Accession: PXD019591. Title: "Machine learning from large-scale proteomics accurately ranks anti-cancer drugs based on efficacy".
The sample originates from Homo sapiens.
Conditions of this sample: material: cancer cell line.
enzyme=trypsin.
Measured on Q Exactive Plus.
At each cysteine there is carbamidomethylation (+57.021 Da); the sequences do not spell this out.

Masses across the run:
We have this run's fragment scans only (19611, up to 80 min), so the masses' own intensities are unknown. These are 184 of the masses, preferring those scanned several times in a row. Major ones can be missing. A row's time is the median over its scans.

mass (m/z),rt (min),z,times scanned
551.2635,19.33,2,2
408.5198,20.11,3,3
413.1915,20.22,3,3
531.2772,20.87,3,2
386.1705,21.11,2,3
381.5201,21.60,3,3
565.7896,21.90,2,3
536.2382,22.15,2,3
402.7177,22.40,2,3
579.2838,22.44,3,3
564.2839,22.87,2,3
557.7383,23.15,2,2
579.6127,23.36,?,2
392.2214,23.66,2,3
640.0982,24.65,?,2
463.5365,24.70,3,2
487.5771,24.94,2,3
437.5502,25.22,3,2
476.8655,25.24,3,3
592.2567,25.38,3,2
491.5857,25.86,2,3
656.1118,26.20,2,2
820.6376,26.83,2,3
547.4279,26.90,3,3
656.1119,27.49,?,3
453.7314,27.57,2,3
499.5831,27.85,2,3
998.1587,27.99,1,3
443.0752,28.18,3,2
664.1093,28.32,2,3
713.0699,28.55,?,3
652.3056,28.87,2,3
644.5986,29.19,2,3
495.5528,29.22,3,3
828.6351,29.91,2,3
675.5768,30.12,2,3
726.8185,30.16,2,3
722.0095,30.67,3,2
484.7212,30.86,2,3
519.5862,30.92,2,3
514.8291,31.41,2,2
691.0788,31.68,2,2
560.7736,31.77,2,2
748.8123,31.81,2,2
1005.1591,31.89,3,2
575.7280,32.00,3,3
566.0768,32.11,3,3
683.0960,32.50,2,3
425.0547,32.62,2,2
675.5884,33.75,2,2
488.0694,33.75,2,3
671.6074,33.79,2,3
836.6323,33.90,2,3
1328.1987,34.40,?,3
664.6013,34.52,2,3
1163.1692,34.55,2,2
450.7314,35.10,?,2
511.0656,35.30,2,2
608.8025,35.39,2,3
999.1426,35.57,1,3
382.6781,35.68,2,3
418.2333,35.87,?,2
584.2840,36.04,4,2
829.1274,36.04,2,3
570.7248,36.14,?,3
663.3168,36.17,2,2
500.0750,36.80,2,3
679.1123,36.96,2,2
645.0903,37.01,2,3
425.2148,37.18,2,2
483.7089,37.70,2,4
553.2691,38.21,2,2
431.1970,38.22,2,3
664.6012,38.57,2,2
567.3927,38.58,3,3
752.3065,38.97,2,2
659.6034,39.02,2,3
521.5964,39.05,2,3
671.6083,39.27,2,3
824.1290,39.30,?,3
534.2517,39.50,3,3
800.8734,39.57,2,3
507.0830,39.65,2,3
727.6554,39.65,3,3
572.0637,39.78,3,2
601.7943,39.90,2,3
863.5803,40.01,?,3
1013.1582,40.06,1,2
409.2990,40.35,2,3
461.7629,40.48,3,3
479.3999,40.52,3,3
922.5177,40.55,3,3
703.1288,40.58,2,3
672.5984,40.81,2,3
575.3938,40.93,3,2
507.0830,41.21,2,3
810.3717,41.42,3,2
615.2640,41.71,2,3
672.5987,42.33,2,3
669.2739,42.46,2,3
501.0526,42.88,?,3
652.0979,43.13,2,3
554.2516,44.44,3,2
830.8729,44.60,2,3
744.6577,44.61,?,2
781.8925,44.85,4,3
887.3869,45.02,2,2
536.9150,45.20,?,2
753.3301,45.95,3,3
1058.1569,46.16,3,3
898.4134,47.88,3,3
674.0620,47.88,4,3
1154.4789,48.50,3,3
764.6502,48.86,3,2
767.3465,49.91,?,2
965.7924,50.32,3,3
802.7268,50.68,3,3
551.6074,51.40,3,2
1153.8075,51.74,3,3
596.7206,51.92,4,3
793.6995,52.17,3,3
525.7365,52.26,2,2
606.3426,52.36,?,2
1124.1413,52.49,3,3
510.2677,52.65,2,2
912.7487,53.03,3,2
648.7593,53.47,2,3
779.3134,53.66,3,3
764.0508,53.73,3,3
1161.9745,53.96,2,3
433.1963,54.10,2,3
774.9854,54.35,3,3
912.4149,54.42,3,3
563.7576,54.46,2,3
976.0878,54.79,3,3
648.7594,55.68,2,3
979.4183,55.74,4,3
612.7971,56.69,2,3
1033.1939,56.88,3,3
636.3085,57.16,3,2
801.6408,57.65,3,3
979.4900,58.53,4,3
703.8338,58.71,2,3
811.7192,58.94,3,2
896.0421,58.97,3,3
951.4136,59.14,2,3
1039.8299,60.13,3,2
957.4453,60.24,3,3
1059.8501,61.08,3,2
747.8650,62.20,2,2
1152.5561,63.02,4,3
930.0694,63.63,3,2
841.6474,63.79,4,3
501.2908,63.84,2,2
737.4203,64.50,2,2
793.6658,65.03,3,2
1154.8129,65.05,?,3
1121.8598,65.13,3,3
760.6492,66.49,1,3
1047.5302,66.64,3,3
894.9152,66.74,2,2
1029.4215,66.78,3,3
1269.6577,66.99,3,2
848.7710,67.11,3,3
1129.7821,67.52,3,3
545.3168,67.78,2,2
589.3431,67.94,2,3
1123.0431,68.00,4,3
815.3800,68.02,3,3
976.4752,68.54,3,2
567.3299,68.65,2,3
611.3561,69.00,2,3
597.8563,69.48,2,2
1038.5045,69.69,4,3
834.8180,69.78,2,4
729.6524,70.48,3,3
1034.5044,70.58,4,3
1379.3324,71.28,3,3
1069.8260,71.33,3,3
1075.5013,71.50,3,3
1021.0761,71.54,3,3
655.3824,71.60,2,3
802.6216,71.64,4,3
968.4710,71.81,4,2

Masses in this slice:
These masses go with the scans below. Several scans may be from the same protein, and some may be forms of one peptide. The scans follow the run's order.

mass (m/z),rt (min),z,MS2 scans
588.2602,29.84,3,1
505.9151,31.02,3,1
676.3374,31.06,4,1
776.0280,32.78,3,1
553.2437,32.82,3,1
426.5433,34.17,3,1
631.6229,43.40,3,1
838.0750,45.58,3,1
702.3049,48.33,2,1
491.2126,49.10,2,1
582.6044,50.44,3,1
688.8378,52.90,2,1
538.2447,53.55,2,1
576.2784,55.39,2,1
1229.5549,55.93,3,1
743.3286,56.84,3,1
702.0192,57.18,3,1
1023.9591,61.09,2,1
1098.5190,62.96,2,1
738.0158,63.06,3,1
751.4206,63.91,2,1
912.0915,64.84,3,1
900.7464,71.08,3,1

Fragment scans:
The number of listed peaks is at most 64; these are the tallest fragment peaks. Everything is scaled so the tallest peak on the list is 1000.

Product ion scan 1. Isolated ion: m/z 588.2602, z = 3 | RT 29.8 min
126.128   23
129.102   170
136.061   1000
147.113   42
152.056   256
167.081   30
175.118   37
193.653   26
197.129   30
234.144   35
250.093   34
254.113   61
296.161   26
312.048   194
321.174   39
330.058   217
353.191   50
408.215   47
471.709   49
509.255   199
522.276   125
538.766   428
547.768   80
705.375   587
Ions assigned: {"147.113": "y1 +K", "234.144": "y2 +S", "321.174": "y3 +S", "509.255": "y5 +ST", "705.375": "y7 +PV", "353.191": "y7++", "129.102": "y1-H2O", "408.215": "y8-H2O++", "167.081": "b2-H3PO4", "254.113": "b3-H3PO4"}
Peptide matches:
1) S[+79.9663]PSVS[+79.9663]PSKQPVSTSSK (confidence 60%)
2) S[+79.9663]PSVSPS[+79.9663]KQPVSTSSK (confidence 10%)
3) SPS[+79.9663]VS[+79.9663]PSKQPVSTSSK (confidence 10%)
The site of the modification is ambiguous.
Source protein: Syndetin (VPS50, Q96JG6), if the peptide is right

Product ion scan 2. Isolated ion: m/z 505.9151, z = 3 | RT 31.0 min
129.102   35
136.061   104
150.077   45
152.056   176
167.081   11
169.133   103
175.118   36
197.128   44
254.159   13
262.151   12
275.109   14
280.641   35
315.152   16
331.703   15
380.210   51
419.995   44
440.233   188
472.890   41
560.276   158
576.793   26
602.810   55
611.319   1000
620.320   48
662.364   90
Ions assigned: {"175.118": "y1 +R", "262.151": "y2 +S", "560.276": "y5 +PSN", "280.641": "y5++", "472.890": "y12+++", "197.128": "b2 +VP", "315.152": "y6-H3PO4++", "611.319": "y11-H3PO4++", "169.133": "a2", "254.159": "internal PR"}
Peptide matches:
1) VPPREPLS[+79.9663]PSNSR (confidence 90%)
Source protein: ERBB receptor feedback inhibitor 1 (ERRFI1, Q9UJM3)

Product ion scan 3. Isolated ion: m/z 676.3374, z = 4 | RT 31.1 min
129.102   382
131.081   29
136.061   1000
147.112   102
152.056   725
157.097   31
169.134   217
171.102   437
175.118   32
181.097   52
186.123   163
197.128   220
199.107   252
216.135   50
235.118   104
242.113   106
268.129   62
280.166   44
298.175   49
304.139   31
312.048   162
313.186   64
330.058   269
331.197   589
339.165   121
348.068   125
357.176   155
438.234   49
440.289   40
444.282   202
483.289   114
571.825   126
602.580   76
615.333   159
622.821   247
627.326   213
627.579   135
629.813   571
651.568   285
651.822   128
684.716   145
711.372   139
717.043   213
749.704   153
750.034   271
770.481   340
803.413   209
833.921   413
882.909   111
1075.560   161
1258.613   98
Ions assigned: {"147.112": "y1 +K", "331.197": "y3 +PS", "444.282": "y4 +L", "770.481": "y7 +PTK", "1258.613": "y11", "629.813": "y11++", "882.909": "y15++", "749.704": "y20+++", "651.568": "y24++++", "197.128": "b2 +VP", "298.175": "b3 +T", "129.102": "y1-H2O", "216.135": "y2-H2O", "313.186": "y3-H2O", "157.097": "y3-H2O++", "833.921": "y15-H3PO4++", "280.166": "b3-H2O", "438.234": "b5-H2O", "169.134": "a2", "357.176": "internal PTSA", "440.289": "internal PTKL", "483.289": "internal PSLGK", "651.822": "y24++++ isotope", "750.034": "y20+++ isotope"}
Peptide matches:
1) VPTSAPSLGKPNKS[+79.9663]PHSS[+79.9663]PTKLPSK (confidence 65%)
2) VPTSAPSLGKPNKS[+79.9663]PHS[+79.9663]SPTKLPSK (confidence 15%)
The site of the modification is ambiguous.
Source protein: Nck-associated protein 5-like (NCKAP5L, Q9HCH0)

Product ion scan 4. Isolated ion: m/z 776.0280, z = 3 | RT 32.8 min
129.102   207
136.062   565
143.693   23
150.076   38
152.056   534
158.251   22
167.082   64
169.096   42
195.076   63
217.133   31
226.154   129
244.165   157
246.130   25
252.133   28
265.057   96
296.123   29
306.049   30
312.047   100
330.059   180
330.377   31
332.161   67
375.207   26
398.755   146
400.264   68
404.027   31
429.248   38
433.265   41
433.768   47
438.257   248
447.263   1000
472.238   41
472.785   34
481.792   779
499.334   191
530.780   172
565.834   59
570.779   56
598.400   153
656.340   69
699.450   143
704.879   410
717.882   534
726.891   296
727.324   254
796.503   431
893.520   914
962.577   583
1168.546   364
Ions assigned: {"244.165": "y2 +PK", "400.264": "y3 +R", "499.334": "y4 +V", "598.400": "y5 +V", "699.450": "y6 +T", "796.503": "y7 +P", "398.755": "y7++", "530.780": "y9++ +PS[+79.9663]", "472.238": "b4", "129.102": "y1-H2O", "226.154": "y2-H2O", "433.265": "y8-H3PO4++", "962.577": "y9-H3PO4", "481.792": "y9-H3PO4++", "565.834": "y11-H3PO4++", "656.340": "y12-H3PO4++", "1168.546": "b11-H3PO4"}
Peptide matches:
1) VDKETNTET[+79.9663]PAPS[+79.9663]PTVVRPK (confidence 98%)
Source protein: Protein KIBRA (WWC1, Q8IX03)

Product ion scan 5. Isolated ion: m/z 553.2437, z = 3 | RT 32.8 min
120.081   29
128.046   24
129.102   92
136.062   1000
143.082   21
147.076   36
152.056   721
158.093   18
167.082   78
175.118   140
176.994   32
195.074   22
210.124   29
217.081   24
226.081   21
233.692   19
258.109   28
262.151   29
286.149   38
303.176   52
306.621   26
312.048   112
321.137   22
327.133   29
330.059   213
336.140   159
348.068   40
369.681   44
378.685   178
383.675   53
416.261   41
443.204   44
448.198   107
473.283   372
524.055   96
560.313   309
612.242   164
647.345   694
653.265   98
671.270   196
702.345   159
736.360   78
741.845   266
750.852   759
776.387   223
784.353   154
Ions assigned: {"175.118": "y1 +R", "303.176": "y2 +Q", "416.261": "y3 +L", "473.283": "y4 +G", "560.313": "y5 +S", "647.345": "y6 +S", "776.387": "y7 +E", "702.345": "y13++", "158.093": "y1-NH3", "286.149": "y2-NH3", "671.270": "b7-H3PO4", "336.140": "b7-H3PO4++", "784.353": "b8-H3PO4"}
Peptide matches:
1) S[+79.9663]SGGREDLESSGLQR (confidence 50%)
2) SS[+79.9663]GGREDLESSGLQR (confidence 45%)
The site of the modification is ambiguous.
Source protein: Jupiter microtubule associated homolog 1 (JPT1, Q9UK76)

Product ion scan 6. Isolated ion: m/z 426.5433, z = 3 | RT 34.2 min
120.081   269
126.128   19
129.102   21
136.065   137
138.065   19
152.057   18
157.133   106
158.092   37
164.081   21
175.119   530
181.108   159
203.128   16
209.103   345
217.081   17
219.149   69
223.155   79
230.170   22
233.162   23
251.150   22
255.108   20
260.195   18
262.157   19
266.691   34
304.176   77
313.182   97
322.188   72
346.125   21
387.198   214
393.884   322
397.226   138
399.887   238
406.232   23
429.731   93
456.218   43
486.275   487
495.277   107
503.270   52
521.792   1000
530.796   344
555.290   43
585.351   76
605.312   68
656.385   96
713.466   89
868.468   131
Ions assigned: {"175.119": "y1 +R", "387.198": "y3 +PD", "209.103": "b2 +HA", "322.188": "b3 +I", "313.182": "b5++ +FR", "158.092": "y1-NH3", "456.218": "y4-H3PO4", "555.290": "y5-H3PO4", "429.731": "y7-H3PO4++", "486.275": "y8-H3PO4++", "521.792": "y9-H3PO4++", "304.176": "b3-H2O", "397.226": "b7-H3PO4++", "503.270": "b9-H3PO4++", "181.108": "a2", "393.884": "prec-H3PO4+++", "120.081": "F immonium"}
Peptide matches:
1) HAIFRVS[+79.9663]PDR (confidence 99%)
Source protein: Filamin A-interacting protein 1-like (FILIP1L, Q4L180)

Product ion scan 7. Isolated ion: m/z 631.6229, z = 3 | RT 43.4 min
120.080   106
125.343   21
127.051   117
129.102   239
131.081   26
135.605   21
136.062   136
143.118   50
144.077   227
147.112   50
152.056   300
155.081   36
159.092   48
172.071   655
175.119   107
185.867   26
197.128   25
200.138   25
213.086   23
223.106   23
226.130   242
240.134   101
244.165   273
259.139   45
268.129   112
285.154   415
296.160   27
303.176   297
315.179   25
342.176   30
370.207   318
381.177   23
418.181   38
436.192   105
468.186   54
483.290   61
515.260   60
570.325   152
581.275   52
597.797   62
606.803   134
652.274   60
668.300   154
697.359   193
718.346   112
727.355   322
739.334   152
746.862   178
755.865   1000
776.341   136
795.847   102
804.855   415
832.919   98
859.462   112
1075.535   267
Ions assigned: {"147.112": "y1 +K", "244.165": "y2 +P", "468.186": "y4 +GS[+79.9663]", "581.275": "y5 +I", "668.300": "y6 +S", "739.334": "y7 +A", "776.341": "y15++", "804.855": "y16++ +G", "172.071": "b2 +NG", "285.154": "b3 +I", "342.176": "b4 +G", "129.102": "y1-H2O", "370.207": "y4-H3PO4", "483.290": "y5-H3PO4", "570.325": "y6-H3PO4", "859.462": "y9-H3PO4", "1075.535": "y11-H3PO4", "606.803": "y12-H3PO4++", "727.355": "y15-H3PO4++", "755.865": "y16-H3PO4++", "795.847": "y16-H2O++", "268.129": "b3-NH3", "144.077": "a2", "155.081": "internal GP", "120.080": "F immonium"}
Peptide matches:
1) NGIGPGSHSEFAASIGS[+79.9663]PK (confidence 99%)
Source protein: Protein bicaudal C homolog 1 (BICC1, Q9H694)

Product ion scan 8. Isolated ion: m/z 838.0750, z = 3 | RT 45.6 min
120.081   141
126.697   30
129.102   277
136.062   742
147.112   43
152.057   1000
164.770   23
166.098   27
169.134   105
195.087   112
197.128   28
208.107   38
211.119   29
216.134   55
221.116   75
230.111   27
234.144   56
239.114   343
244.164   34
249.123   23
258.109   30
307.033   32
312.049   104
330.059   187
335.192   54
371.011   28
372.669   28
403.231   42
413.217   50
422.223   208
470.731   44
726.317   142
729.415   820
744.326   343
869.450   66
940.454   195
Ions assigned: {"147.112": "y1 +K", "234.144": "y2 +S", "335.192": "y3 +T", "422.223": "y4 +S", "729.415": "y7 +PPI", "239.114": "b2 +HT", "744.326": "b6", "372.669": "b6++", "940.454": "b8 +PV", "470.731": "b8++", "129.102": "y1-H2O", "216.134": "y2-H2O", "726.317": "b6-H2O", "211.119": "a2", "169.134": "internal PV-CO", "197.128": "internal PV", "230.111": "internal EQ-CO", "249.123": "internal TF", "258.109": "internal EQ", "120.081": "F immonium"}
Peptide matches:
1) HTTFEQPVFSVSKQS[+79.9663]PPISTSK (confidence 70%)
2) HTTFEQPVFSVS[+79.9663]KQSPPISTSK (confidence 10%)
3) HTTFEQPVFS[+79.9663]VSKQSPPISTSK (confidence 5%)
The site of the modification is ambiguous.
Source protein: Dual specificity protein kinase TTK (TTK, P33981)

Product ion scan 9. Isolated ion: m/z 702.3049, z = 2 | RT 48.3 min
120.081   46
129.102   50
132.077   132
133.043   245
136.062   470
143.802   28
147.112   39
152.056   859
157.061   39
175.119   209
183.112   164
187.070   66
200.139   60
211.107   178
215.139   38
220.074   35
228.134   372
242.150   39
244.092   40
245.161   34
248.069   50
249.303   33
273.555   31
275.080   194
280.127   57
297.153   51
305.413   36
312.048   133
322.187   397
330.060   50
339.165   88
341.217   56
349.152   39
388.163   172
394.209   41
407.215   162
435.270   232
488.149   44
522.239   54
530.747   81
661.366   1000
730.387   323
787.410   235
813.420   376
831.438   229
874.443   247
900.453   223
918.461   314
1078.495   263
Ions assigned: {"175.119": "y1 +R", "322.187": "y2 +F", "435.270": "y3 +I", "661.366": "y5 +PE", "228.134": "b2 +LN", "388.163": "b3 +C", "730.387": "y6-H3PO4", "831.438": "y7-H3PO4", "918.461": "y8-H3PO4", "1078.495": "y9-H3PO4", "211.107": "b2-NH3", "200.139": "a2", "220.074": "internal CS-CO", "248.069": "internal CS", "275.080": "internal NC", "120.081": "F immonium", "133.043": "C(cam) immonium"}
Peptide matches:
1) LNCSTS[+79.9663]PEIFR (confidence 98%)
Source protein: La-related protein 6 (LARP6, Q9BRS8)

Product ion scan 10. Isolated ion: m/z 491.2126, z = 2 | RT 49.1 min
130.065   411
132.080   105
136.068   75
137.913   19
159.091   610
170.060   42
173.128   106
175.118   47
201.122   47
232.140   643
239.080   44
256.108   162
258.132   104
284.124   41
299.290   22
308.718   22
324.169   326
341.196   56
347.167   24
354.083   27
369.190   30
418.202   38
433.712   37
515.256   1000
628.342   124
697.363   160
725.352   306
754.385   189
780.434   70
Ions assigned: {"175.118": "y1 +R", "232.140": "y2 +G", "347.167": "y3 +D", "418.202": "y4 +A", "515.256": "y5 +P", "258.132": "y5++", "628.342": "y6 +I", "354.083": "b2 +WS[+79.9663]", "697.363": "y7-H3PO4", "256.108": "b2-H3PO4", "369.190": "b3-H3PO4", "284.124": "internal PAD", "159.091": "W immonium"}
Peptide matches:
1) WS[+79.9663]IPADGR (confidence 99%)
Source protein: GTP-binding protein GEM (GEM, P55040)

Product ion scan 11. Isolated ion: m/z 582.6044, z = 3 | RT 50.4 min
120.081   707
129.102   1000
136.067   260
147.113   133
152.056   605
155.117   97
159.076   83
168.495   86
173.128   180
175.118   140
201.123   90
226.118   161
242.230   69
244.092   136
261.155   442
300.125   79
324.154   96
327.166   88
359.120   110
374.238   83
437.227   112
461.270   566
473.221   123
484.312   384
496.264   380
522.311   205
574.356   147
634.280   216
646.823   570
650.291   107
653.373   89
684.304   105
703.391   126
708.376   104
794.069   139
Ions assigned: {"147.113": "y1 +K", "261.155": "y2 +N", "374.238": "y3 +L", "461.270": "y4 +S", "574.356": "y5 +L", "703.391": "y6 +E", "634.280": "b5", "129.102": "y1-H2O", "473.221": "b8-H3PO4++", "359.120": "internal NED", "120.081": "F immonium"}
Peptide matches:
1) FKNEDLT[+79.9663]DELSLNK (confidence 99%)
Source protein: Dual specificity protein kinase TTK (TTK, P33981)

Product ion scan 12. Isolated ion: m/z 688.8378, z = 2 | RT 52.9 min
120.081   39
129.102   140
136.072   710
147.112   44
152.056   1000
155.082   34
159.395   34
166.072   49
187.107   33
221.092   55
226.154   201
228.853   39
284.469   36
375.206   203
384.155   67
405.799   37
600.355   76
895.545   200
Ions assigned: {"147.112": "y1 +K", "375.206": "y3 +PM", "600.355": "y5 +PK", "221.092": "b2 +YG", "384.155": "b3 +Y", "129.102": "y1-H2O", "895.545": "y8-H3PO4"}
Peptide matches:
1) YGYLS[+79.9663]LPKPMK (confidence 99%)
Source protein: Alpha-catulin (CTNNAL1, Q9UBT7)

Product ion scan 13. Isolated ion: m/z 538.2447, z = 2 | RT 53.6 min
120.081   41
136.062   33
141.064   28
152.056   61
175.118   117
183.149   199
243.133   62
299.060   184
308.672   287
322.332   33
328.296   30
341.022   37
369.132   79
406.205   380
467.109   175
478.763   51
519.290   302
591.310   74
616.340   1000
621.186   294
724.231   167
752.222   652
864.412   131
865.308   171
Ions assigned: {"175.118": "y1 +R", "243.133": "b2 +EL"}
Peptide matches:
1) ELY[+79.9663]LTSNR (confidence 50%)
2) ELYLT[+79.9663]SNR (confidence 25%)
3) ELYLTS[+79.9663]NR (confidence 15%)
The site of the modification is ambiguous.
Source protein: Podocan (PODN, Q7Z5L7)

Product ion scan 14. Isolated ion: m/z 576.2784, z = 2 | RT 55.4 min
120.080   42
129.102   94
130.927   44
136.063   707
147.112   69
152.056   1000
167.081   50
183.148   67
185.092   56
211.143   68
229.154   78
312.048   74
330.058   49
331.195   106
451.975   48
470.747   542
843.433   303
Ions assigned: {"147.112": "y1 +K", "331.195": "y3 +PS", "211.143": "b2 +IP", "129.102": "y1-H2O", "843.433": "y8-H3PO4", "470.747": "y9-H3PO4++", "183.148": "a2"}
Peptide matches:
1) IPS[+79.9663]LGWSPSK (confidence 45%)
2) IPSLGWS[+79.9663]PSK (confidence 40%)
The site of the modification is ambiguous.
Source protein: Protein AHNAK2 (AHNAK2, Q8IVF2)

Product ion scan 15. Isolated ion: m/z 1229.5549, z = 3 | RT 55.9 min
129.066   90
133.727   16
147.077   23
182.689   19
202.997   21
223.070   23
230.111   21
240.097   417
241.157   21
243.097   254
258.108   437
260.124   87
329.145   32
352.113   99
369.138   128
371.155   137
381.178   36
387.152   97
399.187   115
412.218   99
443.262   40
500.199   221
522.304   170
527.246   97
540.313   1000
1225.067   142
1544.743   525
Ions assigned: {"443.262": "y4", "540.313": "y5 +P", "243.097": "b2 +[+42.0106]-AE", "371.155": "b3 +Q", "500.199": "b4 +E", "329.145": "internal AEQ", "369.138": "internal EQE-H2O", "387.152": "internal EQE", "399.187": "internal EPTA", "527.246": "internal PTAEQ"}
Peptide matches:
1) [+42.0106]-AEQEPTAEQLAQIAAENEEDEHS[+79.9663]VNYKPPAQK (confidence 45%)
2) [+42.0106]-AEQEPT[+79.9663]AEQLAQIAAENEEDEHSVNYKPPAQK (confidence 10%)
3) [+42.0106]-AEQEPTAEQLAQIAAENEEDEHSVNY[+79.9663]KPPAQK (confidence 5%)
The site of the modification is ambiguous.
Source protein: Rho GDP-dissociation inhibitor 1 (ARHGDIA, P52565), if the peptide is right

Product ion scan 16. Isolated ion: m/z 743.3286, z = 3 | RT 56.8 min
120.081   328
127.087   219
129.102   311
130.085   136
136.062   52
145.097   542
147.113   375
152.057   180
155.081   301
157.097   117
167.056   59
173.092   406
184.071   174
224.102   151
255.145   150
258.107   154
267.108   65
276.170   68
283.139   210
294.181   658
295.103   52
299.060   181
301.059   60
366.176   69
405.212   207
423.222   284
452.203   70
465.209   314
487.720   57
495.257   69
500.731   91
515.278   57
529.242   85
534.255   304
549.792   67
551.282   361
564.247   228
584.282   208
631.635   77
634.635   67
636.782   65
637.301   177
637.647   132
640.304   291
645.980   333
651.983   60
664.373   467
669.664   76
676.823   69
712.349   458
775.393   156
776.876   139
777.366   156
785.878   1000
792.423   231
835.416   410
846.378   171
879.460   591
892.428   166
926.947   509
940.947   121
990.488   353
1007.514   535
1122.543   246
Ions assigned: no assignments
Peptide matches: unidentified

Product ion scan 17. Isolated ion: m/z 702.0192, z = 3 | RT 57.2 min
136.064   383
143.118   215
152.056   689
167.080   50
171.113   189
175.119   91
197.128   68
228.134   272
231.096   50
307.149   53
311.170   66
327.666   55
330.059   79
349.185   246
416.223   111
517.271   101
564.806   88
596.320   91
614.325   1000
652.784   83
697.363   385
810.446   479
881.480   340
Ions assigned: {"175.119": "y1 +R", "416.223": "y4 +GPS", "517.271": "y5 +T", "614.325": "y6 +P", "171.113": "b2 +GL", "228.134": "b3 +G", "596.320": "y6-H2O", "697.363": "y7-H3PO4", "349.185": "y7-H3PO4++", "810.446": "y8-H3PO4", "881.480": "y9-H3PO4", "143.118": "a2", "231.096": "internal TE"}
Peptide matches:
1) GLGLGANLTEAQALT[+79.9663]PTGPSR (confidence 90%)
Source protein: G-patch domain and KOW motifs-containing protein (GPKOW, Q92917)

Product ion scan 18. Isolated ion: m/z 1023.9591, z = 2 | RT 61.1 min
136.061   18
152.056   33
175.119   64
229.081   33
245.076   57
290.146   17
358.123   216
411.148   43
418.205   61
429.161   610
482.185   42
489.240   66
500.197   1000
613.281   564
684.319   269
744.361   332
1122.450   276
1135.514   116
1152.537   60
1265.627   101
Ions assigned: {"175.119": "y1 +R", "290.146": "y2 +D", "418.205": "y4 +GA", "489.240": "y5 +A", "744.361": "y8 +PSA", "1122.450": "y12", "229.081": "b2 +[+42.0106]-AD", "358.123": "b3 +E", "429.161": "b4 +A", "500.197": "b5 +A", "613.281": "b6 +L", "684.319": "b7 +A", "1152.537": "y13-H3PO4", "1265.627": "y14-H3PO4", "411.148": "b4-H2O", "482.185": "b5-H2O", "245.076": "internal DE"}
Peptide matches:
1) [+42.0106]-ADEAALALQPGGS[+79.9663]PSAAGADR (confidence 99%)
Source protein: NAD-dependent protein deacetylase sirtuin-1 (SIRT1, Q96EB6)

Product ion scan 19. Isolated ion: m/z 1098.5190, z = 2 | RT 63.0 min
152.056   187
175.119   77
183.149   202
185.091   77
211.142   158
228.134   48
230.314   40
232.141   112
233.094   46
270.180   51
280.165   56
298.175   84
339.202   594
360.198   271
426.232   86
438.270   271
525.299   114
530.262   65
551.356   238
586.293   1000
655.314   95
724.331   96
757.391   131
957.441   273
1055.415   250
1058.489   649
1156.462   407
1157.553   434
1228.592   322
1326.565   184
Ions assigned: {"175.119": "y1 +R", "232.141": "y2 +G", "360.198": "y3 +Q", "586.293": "y5 +PE", "1055.415": "y10", "1156.462": "y11 +T", "1326.565": "y13 +AV", "233.094": "b2 +TM", "530.262": "b5 +SPI", "757.391": "b7 +QV", "655.314": "y6-H3PO4", "957.441": "y10-H3PO4", "1058.489": "y11-H3PO4", "1157.553": "y12-H3PO4", "1228.592": "y13-H3PO4", "183.149": "internal PI-CO", "185.091": "internal SP", "211.142": "internal PI", "228.134": "internal QV", "280.165": "internal SPI-H2O", "298.175": "internal SPI", "339.202": "internal PIQ", "426.232": "internal SPIQ", "438.270": "internal PIQV", "551.356": "internal PIQVL"}
Peptide matches:
1) TMSPIQVLAVTGSASS[+79.9663]PEQGR (confidence 95%)
Source protein: Filamin A-interacting protein 1-like (FILIP1L, Q4L180)

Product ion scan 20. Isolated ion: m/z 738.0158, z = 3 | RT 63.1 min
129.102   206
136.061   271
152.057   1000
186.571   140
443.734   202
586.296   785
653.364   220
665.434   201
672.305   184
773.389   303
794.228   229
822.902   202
Ions assigned: {"586.296": "y5", "773.389": "b7"}
Peptide matches:
1) TM[+15.9949]SPIQVLAVTGSASS[+79.9663]PEQGR (confidence 35%)
2) TM[+15.9949]SPIQVLAVTGSAS[+79.9663]SPEQGR (confidence 10%)
3) TM[+15.9949]SPIQVLAVTGS[+79.9663]ASSPEQGR (confidence 5%)
The site of the modification is ambiguous.
Source protein: Filamin A-interacting protein 1-like (FILIP1L, Q4L180), if the peptide is right

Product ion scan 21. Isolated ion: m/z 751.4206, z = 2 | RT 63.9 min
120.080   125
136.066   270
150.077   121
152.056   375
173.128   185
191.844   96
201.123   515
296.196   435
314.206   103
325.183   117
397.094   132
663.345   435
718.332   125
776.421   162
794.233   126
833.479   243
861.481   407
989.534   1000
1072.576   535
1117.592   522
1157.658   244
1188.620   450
Ions assigned: no assignments
Peptide matches: unassigned

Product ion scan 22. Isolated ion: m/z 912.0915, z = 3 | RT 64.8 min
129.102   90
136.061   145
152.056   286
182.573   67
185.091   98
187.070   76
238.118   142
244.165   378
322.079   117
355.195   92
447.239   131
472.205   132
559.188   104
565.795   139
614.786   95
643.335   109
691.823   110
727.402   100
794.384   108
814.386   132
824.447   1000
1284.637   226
Ions assigned: {"244.165": "y2 +PK", "727.402": "y7", "824.447": "y8 +P", "187.070": "b2 +AD", "129.102": "y1-H2O", "355.195": "y3-H2O", "447.239": "y9-H3PO4++", "614.786": "y12-H3PO4++", "691.823": "y14-H3PO4++", "472.205": "b5-H2O", "322.079": "internal PGS[+79.9663]"}
Peptide matches:
1) ADTTTPTPTAILAPGS[+79.9663]PAS[+79.9663]PPGSLEPK (confidence 70%)
2) ADTTT[+79.9663]PTPTAILAPGSPAS[+79.9663]PPGSLEPK (confidence 5%)
The site of the modification is ambiguous.
Source protein: Bromodomain-containing protein 2 (BRD2, P25440), if the peptide is right

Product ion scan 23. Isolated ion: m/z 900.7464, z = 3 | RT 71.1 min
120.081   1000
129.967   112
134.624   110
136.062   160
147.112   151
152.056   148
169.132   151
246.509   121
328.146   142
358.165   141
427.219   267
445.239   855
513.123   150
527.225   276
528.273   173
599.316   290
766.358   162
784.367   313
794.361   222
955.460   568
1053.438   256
Ions assigned: {"147.112": "y1 +K", "445.239": "y4 +PNS", "1053.438": "y9", "527.225": "y9++", "358.165": "b3 +LED", "784.367": "b7", "528.273": "y5-H3PO4", "599.316": "y6-H3PO4", "955.460": "y9-H3PO4", "766.358": "b7-H2O", "427.219": "internal PTEV", "120.081": "F immonium"}
Peptide matches:
1) LEDPTEVTPGLSFFNPVCAT[+79.9663]PNSK (confidence 90%)
Source protein: Chromosome-associated kinesin KIF4A (KIF4A, O95239) (or a close relative)

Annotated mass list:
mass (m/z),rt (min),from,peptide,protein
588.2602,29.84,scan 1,S[+79.9663]PSVS[+79.9663]PSKQPVSTSSK (uncertain),"VPS50, if the peptide is right"
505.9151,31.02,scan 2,VPPREPLS[+79.9663]PSNSR,ERRFI1
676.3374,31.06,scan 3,VPTSAPSLGKPNKS[+79.9663]PHSS[+79.9663]PTKLPSK (site uncertain),NCKAP5L
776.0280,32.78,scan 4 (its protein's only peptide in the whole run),VDKETNTET[+79.9663]PAPS[+79.9663]PTVVRPK,WWC1 (rests on one peptide)
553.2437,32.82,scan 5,S[+79.9663]SGGREDLESSGLQR (site uncertain),JPT1
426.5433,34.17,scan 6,HAIFRVS[+79.9663]PDR,FILIP1L
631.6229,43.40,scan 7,NGIGPGSHSEFAASIGS[+79.9663]PK,BICC1
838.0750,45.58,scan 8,HTTFEQPVFSVSKQS[+79.9663]PPISTSK (site uncertain),TTK
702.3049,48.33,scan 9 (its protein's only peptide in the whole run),LNCSTS[+79.9663]PEIFR,LARP6 (rests on one peptide)
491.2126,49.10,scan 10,WS[+79.9663]IPADGR,GEM
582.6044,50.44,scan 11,FKNEDLT[+79.9663]DELSLNK,TTK
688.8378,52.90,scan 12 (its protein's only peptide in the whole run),YGYLS[+79.9663]LPKPMK,CTNNAL1 (rests on one peptide)
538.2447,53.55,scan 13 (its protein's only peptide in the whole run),ELY[+79.9663]LTSNR (site uncertain),PODN (rests on one peptide)
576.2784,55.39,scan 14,IPS[+79.9663]LGWSPSK (site uncertain),AHNAK2
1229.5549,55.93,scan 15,[+42.0106]-AEQEPTAEQLAQIAAENEEDEHS[+79.9663]VNYKPPAQK (only a guess),"ARHGDIA, if the peptide is right"
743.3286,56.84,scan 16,unassigned,-
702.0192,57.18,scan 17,GLGLGANLTEAQALT[+79.9663]PTGPSR,GPKOW
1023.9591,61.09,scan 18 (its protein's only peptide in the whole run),[+42.0106]-ADEAALALQPGGS[+79.9663]PSAAGADR,SIRT1 (rests on one peptide)
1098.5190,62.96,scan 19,TMSPIQVLAVTGSASS[+79.9663]PEQGR,FILIP1L
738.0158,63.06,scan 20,TM[+15.9949]SPIQVLAVTGSASS[+79.9663]PEQGR (only a guess),"FILIP1L, if the peptide is right"
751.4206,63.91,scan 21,unassigned,-
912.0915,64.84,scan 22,ADTTTPTPTAILAPGS[+79.9663]PAS[+79.9663]PPGSLEPK (uncertain),"BRD2, if the peptide is right"
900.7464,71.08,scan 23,LEDPTEVTPGLSFFNPVCAT[+79.9663]PNSK,KIF4A (or a close relative)

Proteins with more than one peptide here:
- Scans 6 and 19: 2 peptides of Filamin A-interacting protein 1-like (FILIP1L, Q4L180). These scans cover residues 998-1018 and 1029-1038 of its 1135 residues. Scan 20 may belong here too.
- Scans 8 and 11: 2 peptides of Dual specificity protein kinase TTK (TTK, P33981). These scans cover residues 27-40 and 422-443 of its 857 residues.